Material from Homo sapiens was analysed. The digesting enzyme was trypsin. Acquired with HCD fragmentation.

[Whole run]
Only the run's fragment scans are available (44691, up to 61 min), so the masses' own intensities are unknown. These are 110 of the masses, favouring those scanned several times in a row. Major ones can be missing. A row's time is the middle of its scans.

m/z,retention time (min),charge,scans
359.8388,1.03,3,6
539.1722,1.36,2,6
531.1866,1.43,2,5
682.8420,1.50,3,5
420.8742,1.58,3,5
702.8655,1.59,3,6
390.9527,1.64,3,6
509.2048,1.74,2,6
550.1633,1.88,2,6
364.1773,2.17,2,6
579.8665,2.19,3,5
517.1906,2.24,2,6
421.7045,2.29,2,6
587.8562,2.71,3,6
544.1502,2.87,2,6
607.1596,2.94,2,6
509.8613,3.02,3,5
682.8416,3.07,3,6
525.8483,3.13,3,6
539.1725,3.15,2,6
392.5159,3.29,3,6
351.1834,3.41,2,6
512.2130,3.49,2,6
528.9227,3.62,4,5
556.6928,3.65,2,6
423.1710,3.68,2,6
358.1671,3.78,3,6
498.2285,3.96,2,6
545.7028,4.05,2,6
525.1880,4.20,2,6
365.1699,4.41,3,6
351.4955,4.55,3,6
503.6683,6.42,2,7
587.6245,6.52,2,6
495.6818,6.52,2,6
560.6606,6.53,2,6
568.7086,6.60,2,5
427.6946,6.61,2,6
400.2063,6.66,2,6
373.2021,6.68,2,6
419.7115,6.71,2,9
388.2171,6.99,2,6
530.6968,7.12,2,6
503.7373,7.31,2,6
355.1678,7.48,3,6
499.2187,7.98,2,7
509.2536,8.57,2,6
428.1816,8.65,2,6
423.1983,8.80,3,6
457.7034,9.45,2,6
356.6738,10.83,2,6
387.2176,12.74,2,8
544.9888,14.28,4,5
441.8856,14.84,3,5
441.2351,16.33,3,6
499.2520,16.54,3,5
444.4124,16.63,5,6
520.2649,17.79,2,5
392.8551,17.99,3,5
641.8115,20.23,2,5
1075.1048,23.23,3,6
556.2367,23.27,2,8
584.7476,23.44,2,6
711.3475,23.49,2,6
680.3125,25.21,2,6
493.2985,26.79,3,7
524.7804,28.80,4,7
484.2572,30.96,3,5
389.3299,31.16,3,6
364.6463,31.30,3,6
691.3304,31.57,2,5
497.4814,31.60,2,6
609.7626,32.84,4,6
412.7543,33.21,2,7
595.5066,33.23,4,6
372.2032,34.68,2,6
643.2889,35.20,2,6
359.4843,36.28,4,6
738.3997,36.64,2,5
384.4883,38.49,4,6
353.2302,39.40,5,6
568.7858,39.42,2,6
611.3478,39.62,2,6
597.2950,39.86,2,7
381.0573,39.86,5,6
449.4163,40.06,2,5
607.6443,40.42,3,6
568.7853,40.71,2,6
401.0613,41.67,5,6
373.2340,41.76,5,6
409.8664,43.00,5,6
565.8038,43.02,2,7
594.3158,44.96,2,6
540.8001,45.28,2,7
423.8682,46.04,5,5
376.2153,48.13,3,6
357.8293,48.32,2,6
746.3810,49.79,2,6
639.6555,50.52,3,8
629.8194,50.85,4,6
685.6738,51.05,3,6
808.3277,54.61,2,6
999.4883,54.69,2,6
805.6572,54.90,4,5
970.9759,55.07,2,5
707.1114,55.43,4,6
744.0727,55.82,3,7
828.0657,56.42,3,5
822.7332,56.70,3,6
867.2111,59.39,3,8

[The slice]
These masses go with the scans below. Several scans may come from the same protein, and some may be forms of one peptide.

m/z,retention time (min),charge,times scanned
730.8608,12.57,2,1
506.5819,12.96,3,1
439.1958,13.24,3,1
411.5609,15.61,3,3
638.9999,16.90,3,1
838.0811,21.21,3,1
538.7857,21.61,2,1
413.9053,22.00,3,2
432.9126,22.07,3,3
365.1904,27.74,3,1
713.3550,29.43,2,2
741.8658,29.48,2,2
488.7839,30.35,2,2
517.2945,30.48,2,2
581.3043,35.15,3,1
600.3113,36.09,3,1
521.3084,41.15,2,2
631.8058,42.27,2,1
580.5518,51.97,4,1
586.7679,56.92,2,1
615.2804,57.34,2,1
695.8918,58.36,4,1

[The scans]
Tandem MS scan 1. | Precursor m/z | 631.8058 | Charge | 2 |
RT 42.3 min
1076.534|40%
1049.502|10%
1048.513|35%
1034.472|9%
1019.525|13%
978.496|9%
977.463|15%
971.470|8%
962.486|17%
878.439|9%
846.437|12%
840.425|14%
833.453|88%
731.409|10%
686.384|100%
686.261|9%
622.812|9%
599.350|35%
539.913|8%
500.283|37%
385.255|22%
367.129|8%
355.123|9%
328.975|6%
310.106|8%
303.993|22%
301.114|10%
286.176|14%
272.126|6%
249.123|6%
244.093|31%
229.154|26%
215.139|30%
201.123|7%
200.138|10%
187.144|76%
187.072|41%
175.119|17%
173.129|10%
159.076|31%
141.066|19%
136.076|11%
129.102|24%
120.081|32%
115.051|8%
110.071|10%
Assigned peaks:
229.15  y2 +PI
385.26  y3 +R
500.28  y4 +D
599.35  y5 +V
686.38  y6 +S
833.45  y7 +F
962.49  y8 +E
1019.53  y9 +G
1076.53  y10 +G
187.07  b2 +GE
244.09  b3 +G
301.11  b4 +G
159.08  a2
115.05  internal GG
120.08  Imm-F
Suggested sequence: GEGGEFSVDRPI
Probability: 99%

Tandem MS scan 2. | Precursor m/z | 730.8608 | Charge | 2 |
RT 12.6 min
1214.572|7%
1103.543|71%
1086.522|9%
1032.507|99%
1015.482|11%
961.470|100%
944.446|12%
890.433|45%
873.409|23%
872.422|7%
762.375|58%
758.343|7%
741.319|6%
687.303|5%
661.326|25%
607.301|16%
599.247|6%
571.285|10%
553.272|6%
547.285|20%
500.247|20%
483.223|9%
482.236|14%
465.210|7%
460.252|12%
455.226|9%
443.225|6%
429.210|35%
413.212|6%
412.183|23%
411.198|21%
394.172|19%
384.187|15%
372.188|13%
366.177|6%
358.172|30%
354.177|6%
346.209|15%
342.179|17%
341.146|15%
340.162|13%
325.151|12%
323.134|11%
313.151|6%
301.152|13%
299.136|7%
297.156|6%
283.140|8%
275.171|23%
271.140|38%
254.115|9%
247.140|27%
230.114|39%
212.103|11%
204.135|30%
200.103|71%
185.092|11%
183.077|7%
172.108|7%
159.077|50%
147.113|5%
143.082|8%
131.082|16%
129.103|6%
Assigned peaks:
147.11  y1 +K
204.14  y2 +G
275.17  y3 +A
346.21  y4 +A
460.25  y5 +N
547.29  y6 +S
661.33  y7 +N
762.38  y8 +T
890.43  y9 +Q
961.47  y10 +A
1032.51  y11 +A
1103.54  y12 +A
159.08  b2 +SA
230.11  b3 +A
358.17  b4 +Q
429.21  b5 +A
500.25  b6 +A
571.29  b7 +A
129.10  y1-H2O
443.23  y5-NH3
872.42  y9-H2O
873.41  y9-NH3
944.45  y10-NH3
1015.48  y11-NH3
1086.52  y12-NH3
1214.57  y13-NH3
607.30  y13-H2O 2+
212.10  b3-H2O
340.16  b4-H2O
341.15  b4-NH3
411.20  b5-H2O
412.18  b5-NH3
482.24  b6-H2O
483.22  b6-NH3
553.27  b7-H2O
131.08  a2
143.08  internal AA
172.11  internal AQ-CO
200.10  internal AQ
271.14  internal AAQ
283.14  internal AQT-H2O
301.15  internal AQT
342.18  internal AAQA
372.19  internal AAQT
Suggested sequence: SAAQAAAQTNSNAAGK
Probability: 99%

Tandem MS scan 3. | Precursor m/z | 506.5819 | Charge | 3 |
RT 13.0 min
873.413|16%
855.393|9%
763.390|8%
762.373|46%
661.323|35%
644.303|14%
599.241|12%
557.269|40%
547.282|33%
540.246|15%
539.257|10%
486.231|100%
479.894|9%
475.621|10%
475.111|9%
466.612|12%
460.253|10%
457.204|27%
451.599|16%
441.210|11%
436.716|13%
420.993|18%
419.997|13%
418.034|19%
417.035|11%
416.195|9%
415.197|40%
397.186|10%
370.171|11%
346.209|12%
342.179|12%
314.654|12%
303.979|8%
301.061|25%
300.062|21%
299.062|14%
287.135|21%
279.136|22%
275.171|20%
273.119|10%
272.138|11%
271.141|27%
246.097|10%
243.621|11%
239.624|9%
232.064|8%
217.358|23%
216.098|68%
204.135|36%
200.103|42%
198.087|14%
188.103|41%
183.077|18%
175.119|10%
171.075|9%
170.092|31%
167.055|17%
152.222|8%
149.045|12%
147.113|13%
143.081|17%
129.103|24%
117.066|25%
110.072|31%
Relative to scan 2, this peptide measures about 57.02 Da heavier. The peaks in common include that scan's y1, y2, y3, y4, y5, y6, y7 and y8. Shifted by that mass: scan 2's b2 to 216.10, b3 to 287.14, b4 to 415.20, b5 to 486.23, b6 to 557.27.
Assigned peaks:
147.11  y1 +K
204.14  y2 +G
275.17  y3 +A
346.21  y4 +A
460.25  y5 +N
547.28  y6 +S
661.32  y7 +N
762.37  y8 +T
216.10  b2 +[Carbamidomethyl]-SA
287.14  b3 +A
415.20  b4 +Q
486.23  b5 +A
557.27  b6 +A
129.10  y1-H2O
644.30  y7-NH3
873.41  y9-NH3
436.72  y9-H2O 2+
198.09  b2-H2O
397.19  b4-H2O
539.26  b6-H2O
540.25  b6-NH3
117.07  a1
188.10  a2
143.08  internal AA
200.10  internal AQ
271.14  internal AAQ
273.12  internal SNA
342.18  internal AAQA
Suggested sequence: [Carbamidomethyl]-SAAQAAAQTNSNAAGK
Probability: 75%

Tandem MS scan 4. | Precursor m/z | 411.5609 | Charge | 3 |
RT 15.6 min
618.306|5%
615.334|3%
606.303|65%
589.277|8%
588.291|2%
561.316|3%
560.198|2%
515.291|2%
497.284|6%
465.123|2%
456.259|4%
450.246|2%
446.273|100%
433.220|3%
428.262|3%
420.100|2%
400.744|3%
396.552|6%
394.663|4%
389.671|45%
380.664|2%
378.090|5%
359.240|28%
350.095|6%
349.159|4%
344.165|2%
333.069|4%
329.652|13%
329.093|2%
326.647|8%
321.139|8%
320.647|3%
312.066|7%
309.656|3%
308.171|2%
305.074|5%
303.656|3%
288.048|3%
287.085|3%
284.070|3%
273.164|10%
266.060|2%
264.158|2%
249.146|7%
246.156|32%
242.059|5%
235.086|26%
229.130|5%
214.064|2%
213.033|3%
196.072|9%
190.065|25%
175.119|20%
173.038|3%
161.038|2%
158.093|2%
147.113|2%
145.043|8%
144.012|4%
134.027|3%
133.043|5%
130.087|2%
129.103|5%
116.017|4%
Assigned peaks: no assignments
Suggested sequence: no confident match

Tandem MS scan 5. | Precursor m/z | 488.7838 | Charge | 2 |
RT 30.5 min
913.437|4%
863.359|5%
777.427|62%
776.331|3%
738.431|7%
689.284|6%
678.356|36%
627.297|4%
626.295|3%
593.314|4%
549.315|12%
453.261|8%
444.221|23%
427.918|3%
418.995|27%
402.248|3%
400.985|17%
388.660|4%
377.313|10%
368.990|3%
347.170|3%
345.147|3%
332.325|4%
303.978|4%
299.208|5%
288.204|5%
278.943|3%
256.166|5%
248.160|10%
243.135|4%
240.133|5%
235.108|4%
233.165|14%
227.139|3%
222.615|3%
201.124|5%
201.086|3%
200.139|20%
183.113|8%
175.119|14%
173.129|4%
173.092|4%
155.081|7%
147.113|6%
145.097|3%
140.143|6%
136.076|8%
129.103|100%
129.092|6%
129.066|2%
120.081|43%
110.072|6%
Assigned peaks:
175.12  y1 +R
288.20  y2 +I
402.25  y3 +N
549.32  y4 +F
678.36  y5 +E
777.43  y6 +V
453.26  y7 2+ +K
200.14  b2 +AK
299.21  b3 +V
183.11  b2-NH3
120.08  Imm-F
Suggested sequence: AKVEFNIR
Probability: 99%

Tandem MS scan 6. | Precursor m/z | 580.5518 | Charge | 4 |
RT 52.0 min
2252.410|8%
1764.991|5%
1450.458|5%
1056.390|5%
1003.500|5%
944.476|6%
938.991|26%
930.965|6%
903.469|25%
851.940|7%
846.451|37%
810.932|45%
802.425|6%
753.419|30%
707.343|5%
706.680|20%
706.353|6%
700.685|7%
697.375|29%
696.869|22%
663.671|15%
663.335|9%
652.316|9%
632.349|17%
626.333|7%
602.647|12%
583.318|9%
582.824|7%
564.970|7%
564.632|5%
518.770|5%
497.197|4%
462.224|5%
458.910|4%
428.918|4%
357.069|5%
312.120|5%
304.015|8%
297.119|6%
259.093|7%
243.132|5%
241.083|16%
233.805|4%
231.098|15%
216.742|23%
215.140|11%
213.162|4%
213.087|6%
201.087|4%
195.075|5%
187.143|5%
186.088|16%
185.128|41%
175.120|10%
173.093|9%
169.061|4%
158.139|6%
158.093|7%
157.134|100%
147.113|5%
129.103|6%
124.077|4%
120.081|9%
Assigned peaks:
175.12  y1 +R
652.32  y4 +WYQ
462.22  y6 2+ +RD
518.77  y7 2+ +I
582.82  y8 2+ +K
632.35  y9 2+ +V
696.87  y10 2+ +E
753.42  y11 2+ +L
810.93  y12 2+ +D
846.45  y13 2+ +A
564.63  y13 3+
903.47  y14 2+ +N
602.65  y14 3+
938.99  y15 2+ +A
626.33  y15 3+
1003.50  y16 2+ +E
185.13  b2 +AL
158.09  y1-NH3
802.43  y12-NH3 2+
157.13  a2
173.09  internal EA-CO
186.09  internal AN
201.09  internal EA
215.14  internal LE-CO
231.10  internal EE-CO
241.08  internal EE-H2O
243.13  internal LE
259.09  internal EE
158.14  a2 isotope
564.97  y13 3+ isotope
697.38  y10 2+ isotope
Suggested sequence: ALEEANADLEVKIRDWYQR
Probability: 99%

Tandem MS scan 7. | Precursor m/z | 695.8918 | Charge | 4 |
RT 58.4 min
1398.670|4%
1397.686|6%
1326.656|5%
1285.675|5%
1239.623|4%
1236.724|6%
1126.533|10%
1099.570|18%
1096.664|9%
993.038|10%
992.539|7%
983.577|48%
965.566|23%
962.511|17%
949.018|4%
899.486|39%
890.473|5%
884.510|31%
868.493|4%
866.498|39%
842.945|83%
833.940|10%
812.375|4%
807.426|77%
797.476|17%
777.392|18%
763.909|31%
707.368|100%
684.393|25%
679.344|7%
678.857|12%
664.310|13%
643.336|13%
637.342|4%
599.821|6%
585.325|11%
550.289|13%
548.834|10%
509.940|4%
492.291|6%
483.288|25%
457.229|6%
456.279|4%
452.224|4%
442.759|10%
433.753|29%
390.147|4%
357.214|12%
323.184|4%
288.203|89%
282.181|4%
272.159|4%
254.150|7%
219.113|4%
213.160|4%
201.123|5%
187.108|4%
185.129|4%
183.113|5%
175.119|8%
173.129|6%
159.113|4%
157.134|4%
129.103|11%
Assigned peaks:
175.12  y1 +R
707.37  y11 2+
763.91  y12 2+ +L
807.43  y13 2+ +S
842.95  y14 2+ +A
899.49  y15 2+ +L
983.58  b10
1096.66  b11 +L
833.94  y14-H2O 2+
890.47  y15-H2O 2+
965.57  b10-H2O
1236.72  b13-H2O
157.13  internal LA-CO
173.13  internal IS-CO
183.11  internal IS-H2O
185.13  internal LA
201.12  internal IS
213.16  internal LV
254.15  internal AIS-H2O
272.16  internal AIS
357.21  internal SLVG
Suggested sequence: ILAISLVGSELASLYQEIEMGLKFR
Probability: 85%

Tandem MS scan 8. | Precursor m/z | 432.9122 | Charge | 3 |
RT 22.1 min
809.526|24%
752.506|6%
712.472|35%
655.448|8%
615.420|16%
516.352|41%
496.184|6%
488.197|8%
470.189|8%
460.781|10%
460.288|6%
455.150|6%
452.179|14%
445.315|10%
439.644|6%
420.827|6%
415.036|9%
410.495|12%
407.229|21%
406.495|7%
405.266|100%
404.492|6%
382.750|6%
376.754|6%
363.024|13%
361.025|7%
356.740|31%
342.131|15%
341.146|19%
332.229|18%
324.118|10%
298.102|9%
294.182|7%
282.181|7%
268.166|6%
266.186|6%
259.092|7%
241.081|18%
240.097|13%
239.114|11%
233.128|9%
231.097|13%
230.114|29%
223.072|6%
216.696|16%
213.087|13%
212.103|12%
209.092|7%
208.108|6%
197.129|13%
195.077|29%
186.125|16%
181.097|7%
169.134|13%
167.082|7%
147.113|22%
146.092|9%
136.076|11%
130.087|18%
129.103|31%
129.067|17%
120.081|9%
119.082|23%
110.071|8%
Assigned peaks:
147.11  y1 +K
332.23  y2 +K[Carbamidomethyl]
445.32  y3 +L
516.35  y4 +A
615.42  y5 +V
712.47  y6 +P
356.74  y6 2+
809.53  y7 +P
405.27  y7 2+
259.09  b2 +EE
488.20  b4 +TQ
129.10  y1-H2O
130.09  y1-NH3
460.78  y8-NH3 2+
241.08  b2-H2O
342.13  b3-H2O
470.19  b4-H2O
231.10  a2
169.13  internal PV-CO
197.13  internal PV
212.10  internal TQ-H2O
230.11  internal TQ
268.17  internal PVA
294.18  internal PPV
Suggested sequence: EETQPPVALK[Carbamidomethyl]K
Probability: 90%

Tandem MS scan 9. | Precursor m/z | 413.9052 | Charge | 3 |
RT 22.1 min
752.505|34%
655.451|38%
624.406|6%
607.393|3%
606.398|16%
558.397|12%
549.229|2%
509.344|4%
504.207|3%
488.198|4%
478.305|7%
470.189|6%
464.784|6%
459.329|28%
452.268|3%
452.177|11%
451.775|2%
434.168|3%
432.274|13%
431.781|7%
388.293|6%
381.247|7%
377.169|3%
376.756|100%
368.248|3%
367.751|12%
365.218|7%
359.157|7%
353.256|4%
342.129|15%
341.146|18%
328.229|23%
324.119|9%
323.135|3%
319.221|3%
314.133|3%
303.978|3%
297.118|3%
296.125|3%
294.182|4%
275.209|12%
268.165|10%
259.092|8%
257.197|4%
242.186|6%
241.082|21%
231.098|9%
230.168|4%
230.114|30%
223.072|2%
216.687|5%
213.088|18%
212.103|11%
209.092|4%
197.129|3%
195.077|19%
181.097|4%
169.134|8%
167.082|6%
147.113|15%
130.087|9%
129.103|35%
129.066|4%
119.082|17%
Compared with scan 8, the neutral mass is about 57.02 Da lighter. Shared peaks include that scan's b2, b4 and y1. Moved by the same mass: that scan's y2 to 275.21, y3 to 388.29, y4 to 459.33, y5 to 558.40, y6 to 655.45.
Assigned peaks:
147.11  y1 +K
275.21  y2 +K
388.29  y3 +L
459.33  y4 +A
230.17  y4 2+
558.40  y5 +V
655.45  y6 +P
328.23  y6 2+
752.51  y7 +P
376.76  y7 2+
259.09  b2 +EE
488.20  b4 +TQ
129.10  y1-H2O
130.09  y1-NH3
257.20  y2-H2O
432.27  y8-NH3 2+
241.08  b2-H2O
342.13  b3-H2O
470.19  b4-H2O
231.10  a2
169.13  internal PV-CO
197.13  internal PV
212.10  internal TQ-H2O
230.11  internal TQ
242.19  internal LK
268.17  internal PVA
294.18  internal PPV
341.15  internal ETQ-H2O
359.16  internal ETQ
365.22  internal PPVA
478.31  internal PPVAL
509.34  internal PVALK
606.40  internal PPVALK
Suggested sequence: EETQPPVALKK
Probability: 99%

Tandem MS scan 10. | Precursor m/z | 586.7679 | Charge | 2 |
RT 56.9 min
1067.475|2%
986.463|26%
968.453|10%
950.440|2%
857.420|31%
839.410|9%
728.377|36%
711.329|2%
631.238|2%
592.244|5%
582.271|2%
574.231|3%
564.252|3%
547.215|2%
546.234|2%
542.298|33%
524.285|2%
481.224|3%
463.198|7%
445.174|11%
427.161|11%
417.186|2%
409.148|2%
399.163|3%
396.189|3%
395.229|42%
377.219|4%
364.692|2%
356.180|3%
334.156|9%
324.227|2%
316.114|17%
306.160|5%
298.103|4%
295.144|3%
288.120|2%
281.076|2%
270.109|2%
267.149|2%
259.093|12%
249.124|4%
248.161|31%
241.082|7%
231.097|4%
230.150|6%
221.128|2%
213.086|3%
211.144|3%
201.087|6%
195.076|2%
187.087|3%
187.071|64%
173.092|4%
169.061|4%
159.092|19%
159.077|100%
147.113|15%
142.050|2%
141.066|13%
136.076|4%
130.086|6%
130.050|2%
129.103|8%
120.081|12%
Assigned peaks:
147.11  y1 +K
248.16  y2 +T
395.23  y3 +F
542.30  y4 +F
728.38  y5 +W
364.69  y5 2+
857.42  y6 +E
986.46  y7 +E
187.07  b2 +DA
316.11  b3 +E
631.24  b5 +EW
129.10  y1-H2O
130.09  y1-NH3
230.15  y2-H2O
377.22  y3-H2O
524.29  y4-H2O
356.18  y5-NH3 2+
839.41  y6-H2O
968.45  y7-H2O
169.06  b2-H2O
298.10  b3-H2O
159.08  a2
288.12  a3
173.09  internal AE-CO
201.09  internal AE
221.13  internal FT-CO
231.10  internal EE-CO
241.08  internal EE-H2O
249.12  internal FT
259.09  internal EE
267.15  internal FF-CO
295.14  internal FF
306.16  internal WF-CO
334.16  internal WF
396.19  internal FFT
427.16  internal EEW-H2O
445.17  internal EEW
463.20  internal EWF
481.22  internal WFF
582.27  internal WFFT
592.24  internal EEWF
120.08  Imm-F
159.09  Imm-W
Suggested sequence: DAEEWFFTK
Probability: 99%

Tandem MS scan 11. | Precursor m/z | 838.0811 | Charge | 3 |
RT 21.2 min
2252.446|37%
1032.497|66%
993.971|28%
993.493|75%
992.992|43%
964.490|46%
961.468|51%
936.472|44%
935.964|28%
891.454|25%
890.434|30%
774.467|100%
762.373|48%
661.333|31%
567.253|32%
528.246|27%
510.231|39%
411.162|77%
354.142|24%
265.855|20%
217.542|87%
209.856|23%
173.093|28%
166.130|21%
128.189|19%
Assigned peaks:
661.33  y7
762.37  y8 +T
890.43  y9 +Q
961.47  y10 +A
1032.50  y11 +A
935.96  y20 2+
964.49  y21 2+ +G
992.99  y22 2+ +G
528.25  b7
354.14  b5-H2O
411.16  b6-H2O
510.23  b7-H2O
567.25  b8-H2O
173.09  a2
936.47  y20 2+ isotope
993.49  y22 2+ isotope
Suggested sequence: EAGGGGVGGPGAK[Carbamidomethyl]SAAQAAAQTNSNAAGK
Probability: 35%

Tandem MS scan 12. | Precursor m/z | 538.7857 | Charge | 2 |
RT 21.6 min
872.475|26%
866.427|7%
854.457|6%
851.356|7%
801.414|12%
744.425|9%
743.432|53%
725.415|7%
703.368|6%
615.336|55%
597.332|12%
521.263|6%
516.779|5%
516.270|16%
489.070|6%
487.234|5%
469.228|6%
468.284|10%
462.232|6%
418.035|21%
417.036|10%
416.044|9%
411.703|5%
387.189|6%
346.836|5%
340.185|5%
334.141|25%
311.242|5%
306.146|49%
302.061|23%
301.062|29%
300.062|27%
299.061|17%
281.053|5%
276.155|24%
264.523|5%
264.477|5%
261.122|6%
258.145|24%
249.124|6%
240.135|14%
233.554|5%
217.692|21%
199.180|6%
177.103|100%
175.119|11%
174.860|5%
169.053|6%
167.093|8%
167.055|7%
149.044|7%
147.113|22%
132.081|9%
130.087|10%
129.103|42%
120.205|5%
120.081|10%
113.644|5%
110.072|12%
Assigned peaks:
147.11  y1 +K
276.16  y2 +E
615.34  y5 +PLE
743.43  y6 +K
872.48  y7 +E
334.14  b2 +[Carbamidomethyl]-FE
462.23  b3 +K
801.41  b6 +PLE
129.10  y1-H2O
130.09  y1-NH3
258.15  y2-H2O
387.19  y3-H2O
597.33  y5-H2O
725.42  y6-H2O
854.46  y7-H2O
177.10  a1
306.15  a2
340.19  internal PLE
468.28  internal EKPL
469.23  internal PLEE
120.08  Imm-F
Suggested sequence: [Carbamidomethyl]-FEKPLEEK
Probability: 85%

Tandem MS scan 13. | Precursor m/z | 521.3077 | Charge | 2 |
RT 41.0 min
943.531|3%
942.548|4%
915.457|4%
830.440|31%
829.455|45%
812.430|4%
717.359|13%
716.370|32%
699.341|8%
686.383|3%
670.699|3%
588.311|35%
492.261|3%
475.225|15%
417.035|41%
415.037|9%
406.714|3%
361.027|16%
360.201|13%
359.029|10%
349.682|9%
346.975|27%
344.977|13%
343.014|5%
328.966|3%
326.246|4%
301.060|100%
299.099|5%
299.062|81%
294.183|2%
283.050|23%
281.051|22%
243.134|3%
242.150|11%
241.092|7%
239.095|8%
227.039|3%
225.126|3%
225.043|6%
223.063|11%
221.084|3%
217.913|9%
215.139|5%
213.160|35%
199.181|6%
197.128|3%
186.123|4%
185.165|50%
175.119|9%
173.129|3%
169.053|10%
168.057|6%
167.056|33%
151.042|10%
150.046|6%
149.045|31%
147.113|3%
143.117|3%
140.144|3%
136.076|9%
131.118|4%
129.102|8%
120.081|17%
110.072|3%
Assigned peaks:
175.12  y1 +R
360.20  y3 +NA
475.23  y4 +D
588.31  y5 +I
716.37  y6 +Q
829.46  y7 +L
213.16  b2 +IV
326.25  b3 +L
699.34  y6-NH3
349.68  y6-H2O 2+
812.43  y7-NH3
406.71  y7-NH3 2+
185.17  a2
Suggested sequence: IVLQIDNAR
Probability: 75%
Alternatives: VILQIDNAR (confidence 5%); VLLQIDNAR (confidence 5%)

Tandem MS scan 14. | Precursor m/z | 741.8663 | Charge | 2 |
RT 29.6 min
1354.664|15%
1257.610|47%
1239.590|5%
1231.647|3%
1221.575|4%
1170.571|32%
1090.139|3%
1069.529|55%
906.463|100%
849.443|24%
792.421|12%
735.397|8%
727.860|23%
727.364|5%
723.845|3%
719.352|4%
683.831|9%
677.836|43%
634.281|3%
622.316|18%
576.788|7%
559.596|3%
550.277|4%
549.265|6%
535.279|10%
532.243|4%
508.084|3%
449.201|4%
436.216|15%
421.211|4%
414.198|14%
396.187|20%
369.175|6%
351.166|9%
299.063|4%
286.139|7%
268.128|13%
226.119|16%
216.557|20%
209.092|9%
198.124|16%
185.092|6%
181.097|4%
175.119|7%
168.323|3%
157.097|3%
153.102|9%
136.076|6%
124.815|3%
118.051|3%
Assigned peaks:
175.12  y1 +R
436.22  y4 +SSS
535.28  y5 +V
622.32  y6 +S
735.40  y7 +L
792.42  y8 +G
849.44  y9 +G
906.46  y10 +G
1069.53  y11 +Y
1170.57  y12 +T
1257.61  y13 +S
1354.66  y14 +P
677.84  y14 2+
226.12  b2 +[Carbamidomethyl]-AP
414.20  b4 +ST
634.28  b6 +YG
1221.58  b13
576.79  y12-H2O 2+
1239.59  y13-H2O
396.19  b4-H2O
198.12  a2
157.10  internal PS-CO
185.09  internal PS
268.13  internal PST-H2O
286.14  internal PST
449.20  internal PSTY
136.08  Imm-Y
Suggested sequence: [Carbamidomethyl]-APSTYGGGLSVSSSR
Probability: 70%

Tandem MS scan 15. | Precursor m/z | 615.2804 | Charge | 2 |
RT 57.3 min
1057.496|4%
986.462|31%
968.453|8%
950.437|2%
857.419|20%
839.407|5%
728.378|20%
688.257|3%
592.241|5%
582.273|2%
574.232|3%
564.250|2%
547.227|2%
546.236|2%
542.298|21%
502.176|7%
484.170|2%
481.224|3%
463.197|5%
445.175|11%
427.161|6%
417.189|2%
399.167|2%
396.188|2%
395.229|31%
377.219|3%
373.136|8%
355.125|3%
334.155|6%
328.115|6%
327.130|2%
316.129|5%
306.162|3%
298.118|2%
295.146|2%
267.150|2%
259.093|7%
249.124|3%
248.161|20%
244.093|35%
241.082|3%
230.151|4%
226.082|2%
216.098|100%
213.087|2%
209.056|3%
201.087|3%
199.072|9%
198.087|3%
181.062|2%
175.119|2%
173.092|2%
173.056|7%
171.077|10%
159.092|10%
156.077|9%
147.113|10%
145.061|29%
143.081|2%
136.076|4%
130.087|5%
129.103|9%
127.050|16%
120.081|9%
Relative to scan 10, the neutral mass is about 57.02 Da heavier. Recurring here: scan 10's y1, y2, y3, y4, y5, y6 and y7. Shifted by that mass: that scan's b2 to 244.09, b3 to 373.14, b5 to 688.26.
Assigned peaks:
147.11  y1 +K
248.16  y2 +T
395.23  y3 +F
542.30  y4 +F
728.38  y5 +W
857.42  y6 +E
986.46  y7 +E
1057.50  y8 +A
173.06  b1 +[Carbamidomethyl]-D
244.09  b2 +A
373.14  b3 +E
502.18  b4 +E
688.26  b5 +W
129.10  y1-H2O
130.09  y1-NH3
230.15  y2-H2O
377.22  y3-H2O
839.41  y6-H2O
968.45  y7-H2O
226.08  b2-H2O
355.13  b3-H2O
484.17  b4-H2O
145.06  a1
216.10  a2
173.09  internal AE-CO
201.09  internal AE
241.08  internal EE-H2O
249.12  internal FT
259.09  internal EE
267.15  internal FF-CO
295.15  internal FF
298.12  internal EW-H2O
306.16  internal WF-CO
316.13  internal EW
334.16  internal WF
427.16  internal EEW-H2O
445.18  internal EEW
463.20  internal EWF
481.22  internal WFF
582.27  internal WFFT
592.24  internal EEWF
120.08  Imm-F
159.09  Imm-W
Suggested sequence: [Carbamidomethyl]-DAEEWFFTK
Probability: 50%
Alternatives: D[Carbamidomethyl]AEEWFFTK (confidence 35%)
The doubt is over which residue is modified.

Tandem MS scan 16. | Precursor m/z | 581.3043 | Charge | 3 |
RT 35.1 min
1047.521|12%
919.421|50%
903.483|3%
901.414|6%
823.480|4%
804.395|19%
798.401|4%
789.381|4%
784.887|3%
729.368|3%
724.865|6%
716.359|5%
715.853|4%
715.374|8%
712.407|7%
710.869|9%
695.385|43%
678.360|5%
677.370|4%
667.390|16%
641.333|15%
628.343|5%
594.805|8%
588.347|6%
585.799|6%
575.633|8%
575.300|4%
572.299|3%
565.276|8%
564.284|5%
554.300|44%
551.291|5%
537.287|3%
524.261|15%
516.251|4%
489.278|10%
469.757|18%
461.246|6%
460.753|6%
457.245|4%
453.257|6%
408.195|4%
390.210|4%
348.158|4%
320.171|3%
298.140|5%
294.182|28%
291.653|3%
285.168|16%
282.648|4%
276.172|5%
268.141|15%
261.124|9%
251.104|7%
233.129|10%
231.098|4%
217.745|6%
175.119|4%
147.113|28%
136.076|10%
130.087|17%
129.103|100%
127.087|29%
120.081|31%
Assigned peaks:
147.11  y1 +K
294.18  y2 +F
457.25  y3 +Y
554.30  y4 +P
641.33  y5 +S
804.40  y6 +Y
919.42  y7 +D
1047.52  y8 +K
524.26  y8 2+
729.37  y12 2+
285.17  b2 +QR
453.26  b4 +PA
291.65  b5 2+ +E
695.39  b6 +I
823.48  b7 +K
469.76  b8 2+ +D
551.29  b9 2+ +Y
594.81  b10 2+ +S
724.87  b12 2+ +PY
798.40  b13 2+ +F
129.10  y1-H2O
130.09  y1-NH3
276.17  y2-H2O
901.41  y7-H2O
268.14  b2-NH3
564.28  b5-H2O
565.28  b5-NH3
282.65  b5-H2O 2+
677.37  b6-H2O
678.36  b6-NH3
460.75  b8-H2O 2+
461.25  b8-NH3 2+
585.80  b10-H2O 2+
715.85  b12-H2O 2+
667.39  a6
575.30  p-H2O 3+
575.63  p-NH3 3+
233.13  internal PY-CO
251.10  internal YS
261.12  internal PY
298.14  internal PAE
348.16  internal YSP
408.20  internal PYF
120.08  Imm-F
136.08  Imm-Y
716.36  b12-H2O 2+ isotope
Suggested sequence: QRPAEIKDYSPYFK
Probability: 99%

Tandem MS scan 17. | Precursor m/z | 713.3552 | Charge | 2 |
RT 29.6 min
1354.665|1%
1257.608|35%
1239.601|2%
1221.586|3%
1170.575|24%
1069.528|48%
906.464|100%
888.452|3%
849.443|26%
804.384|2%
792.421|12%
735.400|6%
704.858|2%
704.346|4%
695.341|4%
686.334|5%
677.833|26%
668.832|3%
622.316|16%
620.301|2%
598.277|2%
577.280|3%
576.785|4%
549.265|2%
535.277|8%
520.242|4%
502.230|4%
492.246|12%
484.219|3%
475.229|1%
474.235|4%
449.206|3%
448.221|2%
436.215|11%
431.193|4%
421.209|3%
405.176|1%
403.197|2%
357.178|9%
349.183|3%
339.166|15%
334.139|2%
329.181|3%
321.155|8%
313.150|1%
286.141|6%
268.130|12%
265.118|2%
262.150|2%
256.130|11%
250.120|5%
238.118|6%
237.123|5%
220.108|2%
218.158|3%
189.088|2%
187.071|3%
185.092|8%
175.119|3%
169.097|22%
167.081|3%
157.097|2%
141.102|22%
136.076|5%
Assigned peaks:
175.12  y1 +R
262.15  y2 +S
349.18  y3 +S
436.22  y4 +S
622.32  y6 +SV
735.40  y7 +L
792.42  y8 +G
849.44  y9 +G
906.46  y10 +G
1069.53  y11 +Y
1170.58  y12 +T
1257.61  y13 +S
1354.67  y14 +P
677.83  y14 2+
169.10  b2 +AP
256.13  b3 +S
357.18  b4 +T
520.24  b5 +Y
804.38  b9
888.45  y10-H2O
576.79  y12-H2O 2+
577.28  y12-NH3 2+
1239.60  y13-H2O
620.30  y13-H2O 2+
668.83  y14-H2O 2+
238.12  b3-H2O
339.17  b4-H2O
502.23  b5-H2O
141.10  a2
329.18  a4
492.25  a5
704.35  p-H2O 2+
157.10  internal PS-CO
167.08  internal PS-H2O
185.09  internal PS
189.09  internal ST
237.12  internal TY-CO
265.12  internal TY
268.13  internal PST-H2O
286.14  internal PST
449.21  internal PSTY
136.08  Imm-Y
Suggested sequence: APSTYGGGLSVSSSR
Probability: 99%

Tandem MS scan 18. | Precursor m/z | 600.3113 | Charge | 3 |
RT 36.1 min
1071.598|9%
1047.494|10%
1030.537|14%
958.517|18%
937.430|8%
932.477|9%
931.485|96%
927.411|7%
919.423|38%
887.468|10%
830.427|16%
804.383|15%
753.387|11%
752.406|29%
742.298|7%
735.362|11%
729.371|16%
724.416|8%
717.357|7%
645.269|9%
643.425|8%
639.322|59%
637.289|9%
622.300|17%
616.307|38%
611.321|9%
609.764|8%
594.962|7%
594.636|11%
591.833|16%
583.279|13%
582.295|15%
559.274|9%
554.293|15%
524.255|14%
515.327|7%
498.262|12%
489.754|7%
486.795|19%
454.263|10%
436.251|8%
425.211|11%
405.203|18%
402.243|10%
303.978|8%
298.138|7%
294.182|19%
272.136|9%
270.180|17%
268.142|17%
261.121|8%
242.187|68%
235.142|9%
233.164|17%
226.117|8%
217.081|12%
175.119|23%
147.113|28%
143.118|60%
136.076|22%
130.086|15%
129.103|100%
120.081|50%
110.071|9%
Assigned peaks:
147.11  y1 +K
294.18  y2 +F
554.29  y4 +PY
804.38  y6 +YS
919.42  y7 +D
1047.49  y8 +K
524.26  y8 2+
639.32  b5
752.41  b6 +I
498.26  b8 2+ +KD
753.39  b12 2+
129.10  y1-H2O
130.09  y1-NH3
268.14  b2-NH3
622.30  b5-NH3
489.75  b8-NH3 2+
594.64  p-NH3 3+
120.08  Imm-F
136.08  Imm-Y
Suggested sequence: QRPAE[Carbamidomethyl]IKDYSPYFK
Probability: 35%
Alternatives: [Carbamidomethyl]-QRPAEIKDYSPYFK (confidence 25%)
The doubt is over which residue is modified.

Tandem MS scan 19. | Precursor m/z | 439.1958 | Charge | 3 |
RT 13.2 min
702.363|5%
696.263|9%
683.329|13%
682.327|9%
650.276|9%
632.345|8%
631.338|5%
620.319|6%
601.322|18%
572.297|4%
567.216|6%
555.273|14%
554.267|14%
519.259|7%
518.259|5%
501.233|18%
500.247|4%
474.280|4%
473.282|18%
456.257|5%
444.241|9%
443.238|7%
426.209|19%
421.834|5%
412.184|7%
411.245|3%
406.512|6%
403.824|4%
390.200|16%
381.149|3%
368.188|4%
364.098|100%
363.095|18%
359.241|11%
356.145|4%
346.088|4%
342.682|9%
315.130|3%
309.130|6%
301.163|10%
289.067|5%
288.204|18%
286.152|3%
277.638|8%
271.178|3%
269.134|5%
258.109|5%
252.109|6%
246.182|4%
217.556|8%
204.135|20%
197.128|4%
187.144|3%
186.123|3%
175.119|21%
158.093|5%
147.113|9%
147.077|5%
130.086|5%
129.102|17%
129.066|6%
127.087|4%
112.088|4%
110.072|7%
Assigned peaks:
175.12  y1 +R
288.20  y2 +L
359.24  y3 +A
473.28  y4 +N
620.32  y5 +M[Oxidation]
309.13  b2 +[Carbamidomethyl]-NH
567.22  b4 +EE
696.26  b5 +E
158.09  y1-NH3
271.18  y2-NH3
456.26  y4-NH3
110.07  Imm-H
112.09  Imm-R-NH3
Suggested sequence: [Carbamidomethyl]-NHEEEM[Oxidation]NALR
Probability: 40%
Alternatives: NHEE[Carbamidomethyl]EM[Oxidation]NALR (confidence 15%); NH[Carbamidomethyl]EEEM[Oxidation]NALR (confidence 10%)
The doubt is over which residue is modified.

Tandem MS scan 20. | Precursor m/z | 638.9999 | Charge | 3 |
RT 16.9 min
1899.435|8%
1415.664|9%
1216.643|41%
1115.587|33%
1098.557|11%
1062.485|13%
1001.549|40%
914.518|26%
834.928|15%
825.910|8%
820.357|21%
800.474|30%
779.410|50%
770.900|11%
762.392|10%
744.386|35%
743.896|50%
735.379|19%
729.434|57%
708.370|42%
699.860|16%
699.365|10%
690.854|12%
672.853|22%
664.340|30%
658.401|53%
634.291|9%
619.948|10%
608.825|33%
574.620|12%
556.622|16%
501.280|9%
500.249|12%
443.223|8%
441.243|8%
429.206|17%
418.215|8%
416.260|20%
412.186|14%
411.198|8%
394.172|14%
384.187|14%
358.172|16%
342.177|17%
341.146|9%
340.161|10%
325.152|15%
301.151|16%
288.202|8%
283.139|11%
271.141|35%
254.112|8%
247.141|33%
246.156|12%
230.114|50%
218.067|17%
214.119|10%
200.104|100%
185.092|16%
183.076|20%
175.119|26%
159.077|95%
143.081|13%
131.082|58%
Relative to scan 2, this peptide measures about 454.27 Da heavier. Shared peaks include that scan's b2, b3, b4, b5 and b6. Shifted by that mass: that scan's y2 to 658.40 (y5 here), y3 to 729.43 (y6 here), y4 to 800.47 (y7 here), y5 to 914.52 (y8 here), y6 to 1001.55 (y9 here).
Assigned peaks:
175.12  y1 +R
288.20  y2 +L
416.26  y3 +Q
658.40  y5 +GK[Carbamidomethyl]
729.43  y6 +A
800.47  y7 +A
914.52  y8 +N
1001.55  y9 +S
501.28  y9 2+
1115.59  y10 +N
1216.64  y11 +T
608.83  y11 2+
672.85  y12 2+ +Q
708.37  y13 2+ +A
743.90  y14 2+ +A
779.41  y15 2+ +A
159.08  b2 +SA
230.11  b3 +A
358.17  b4 +Q
429.21  b5 +A
500.25  b6 +A
1098.56  y10-NH3
664.34  y12-NH3 2+
699.37  y13-H2O 2+
699.86  y13-NH3 2+
735.38  y14-NH3 2+
770.90  y15-NH3 2+
834.93  y16-NH3 2+
340.16  b4-H2O
341.15  b4-NH3
411.20  b5-H2O
412.19  b5-NH3
131.08  a2
143.08  internal AA
200.10  internal AQ
214.12  internal AAA
271.14  internal AAQ
283.14  internal AQT-H2O
301.15  internal AQT
342.18  internal AAQA
Suggested sequence: SAAQAAAQTNSNAAGK[Carbamidomethyl]QLR
Probability: 75%

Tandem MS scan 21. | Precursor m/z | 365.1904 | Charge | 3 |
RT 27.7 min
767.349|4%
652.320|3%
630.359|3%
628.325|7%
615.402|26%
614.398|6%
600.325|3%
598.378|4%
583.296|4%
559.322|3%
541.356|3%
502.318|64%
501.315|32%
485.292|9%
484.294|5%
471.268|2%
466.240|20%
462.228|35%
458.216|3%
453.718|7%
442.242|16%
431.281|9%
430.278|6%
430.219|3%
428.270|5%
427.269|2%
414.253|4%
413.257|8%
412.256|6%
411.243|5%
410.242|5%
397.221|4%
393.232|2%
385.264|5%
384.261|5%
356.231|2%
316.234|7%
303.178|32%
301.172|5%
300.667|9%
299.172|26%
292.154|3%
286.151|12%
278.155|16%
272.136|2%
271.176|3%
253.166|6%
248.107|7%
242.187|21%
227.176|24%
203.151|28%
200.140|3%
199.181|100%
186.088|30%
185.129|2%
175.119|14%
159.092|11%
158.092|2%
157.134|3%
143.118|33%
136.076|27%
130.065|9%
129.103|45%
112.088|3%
Against scan 6, this peptide measures about 1225.63 Da lighter. The peaks in common include that scan's y1, y4 and y6 2+.
Assigned peaks:
175.12  y1 +R
303.18  y2 +Q
466.24  y3 +Y
652.32  y4 +W
767.35  y5 +D
462.23  y6 2+ +R
442.24  b3 +[Carbamidomethyl]-IRD
628.33  b4 +W
158.09  y1-NH3
286.15  y2-NH3
453.72  y6-NH3 2+
143.12  a1
600.33  a4
458.22  internal RDW
112.09  Imm-R-NH3
136.08  Imm-Y
159.09  Imm-W
Suggested sequence: [Carbamidomethyl]-IRDWYQR
Probability: 75%
Alternatives: IRD[Carbamidomethyl]WYQR (confidence 5%)
The doubt is over which residue is modified.

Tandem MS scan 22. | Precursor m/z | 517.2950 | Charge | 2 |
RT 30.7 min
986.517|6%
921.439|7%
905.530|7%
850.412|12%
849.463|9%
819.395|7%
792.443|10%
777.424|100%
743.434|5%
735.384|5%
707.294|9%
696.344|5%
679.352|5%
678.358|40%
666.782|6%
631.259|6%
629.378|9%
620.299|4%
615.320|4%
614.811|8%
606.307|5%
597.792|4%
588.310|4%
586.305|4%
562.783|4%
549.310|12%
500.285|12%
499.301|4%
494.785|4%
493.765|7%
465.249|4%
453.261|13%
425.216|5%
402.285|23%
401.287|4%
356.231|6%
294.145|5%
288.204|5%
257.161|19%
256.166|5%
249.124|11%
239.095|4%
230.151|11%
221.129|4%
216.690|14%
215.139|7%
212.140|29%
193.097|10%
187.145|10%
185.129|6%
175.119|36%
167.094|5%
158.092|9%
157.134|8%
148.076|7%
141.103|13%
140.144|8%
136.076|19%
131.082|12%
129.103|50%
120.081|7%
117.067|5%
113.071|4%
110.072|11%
Against scan 5, this peptide measures about 57.02 Da heavier. Recurring here: scan 5's y1, y2, y4, y5, y6 and y7 2+. Shifted by that mass: scan 5's b2 to 257.16, b3 to 356.23.
Assigned peaks:
175.12  y1 +R
288.20  y2 +I
549.31  y4 +FN
678.36  y5 +E
777.42  y6 +V
905.53  y7 +K
453.26  y7 2+
257.16  b2 +[Carbamidomethyl]-AK
356.23  b3 +V
158.09  y1-NH3
615.32  b5-NH3
120.08  Imm-F
Suggested sequence: [Carbamidomethyl]-AKVEFNIR
Probability: 85%

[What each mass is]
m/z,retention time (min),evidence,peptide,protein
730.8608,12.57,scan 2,SAAQAAAQTNSNAAGK,SERBP1
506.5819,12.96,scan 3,[Carbamidomethyl]-SAAQAAAQTNSNAAGK (uncertain),"SERBP1, if the peptide is right"
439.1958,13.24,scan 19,[Carbamidomethyl]-NHEEEM[Oxidation]NALR (only a guess),"KRT14 (or a close relative), a contaminant, if the peptide is right"
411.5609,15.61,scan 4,unknown,-
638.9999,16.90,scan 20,SAAQAAAQTNSNAAGK[Carbamidomethyl]QLR (uncertain),"SERBP1, if the peptide is right"
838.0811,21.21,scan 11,EAGGGGVGGPGAK[Carbamidomethyl]SAAQAAAQTNSNAAGK (only a guess),"SERBP1, if the peptide is right"
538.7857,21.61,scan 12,[Carbamidomethyl]-FEKPLEEK,SERBP1
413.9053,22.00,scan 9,EETQPPVALKK,SERBP1
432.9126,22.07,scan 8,EETQPPVALK[Carbamidomethyl]K,SERBP1
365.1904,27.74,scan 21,[Carbamidomethyl]-IRDWYQR (site uncertain),"KRT14 (or a close relative), a contaminant"
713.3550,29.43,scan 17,APSTYGGGLSVSSSR,"KRT14 (or a close relative), a contaminant"
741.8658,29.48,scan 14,[Carbamidomethyl]-APSTYGGGLSVSSSR (uncertain),"KRT14 (or a close relative), a contaminant, if the peptide is right"
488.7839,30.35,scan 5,AKVEFNIR,SERBP1
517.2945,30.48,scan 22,[Carbamidomethyl]-AKVEFNIR,SERBP1
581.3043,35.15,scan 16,QRPAEIKDYSPYFK,"KRT14 (or a close relative), a contaminant"
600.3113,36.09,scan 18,QRPAE[Carbamidomethyl]IKDYSPYFK (only a guess),"KRT14 (or a close relative), a contaminant, if the peptide is right"
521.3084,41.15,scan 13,IVLQIDNAR (uncertain),-
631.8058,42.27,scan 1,GEGGEFSVDRPI,SERBP1
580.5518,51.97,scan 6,ALEEANADLEVKIRDWYQR,"KRT14 (or a close relative), a contaminant"
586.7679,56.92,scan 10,DAEEWFFTK,"KRT14 (or a close relative), a contaminant"
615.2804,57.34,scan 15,[Carbamidomethyl]-DAEEWFFTK (site uncertain),"KRT14 (or a close relative), a contaminant"
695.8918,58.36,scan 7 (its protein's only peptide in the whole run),ILAISLVGSELASLYQEIEMGLKFR,KNTC1 (rests on one peptide)

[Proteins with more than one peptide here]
- Scans 1, 2, 5, 8, 9, 12 and 22: 5 peptides of SERPINE1 mRNA-binding protein 1 (SERBP1, Q8NC51). These scans cover residues 53-68, 93-103, 138-157 and 302-309 of its 408 residues. Scans 3, 11 and 20 may belong here too.
- Scans 6, 10, 15, 16, 17 and 21: 5 peptides of Keratin, type I cytoskeletal 14 (KRT14, P02533), a common contaminant. These scans cover residues 42-56, 135-167 and 301-309 of its 472 residues. 2 of the peptides could also come from a close relative. Scans 14, 18 and 19 may belong here too.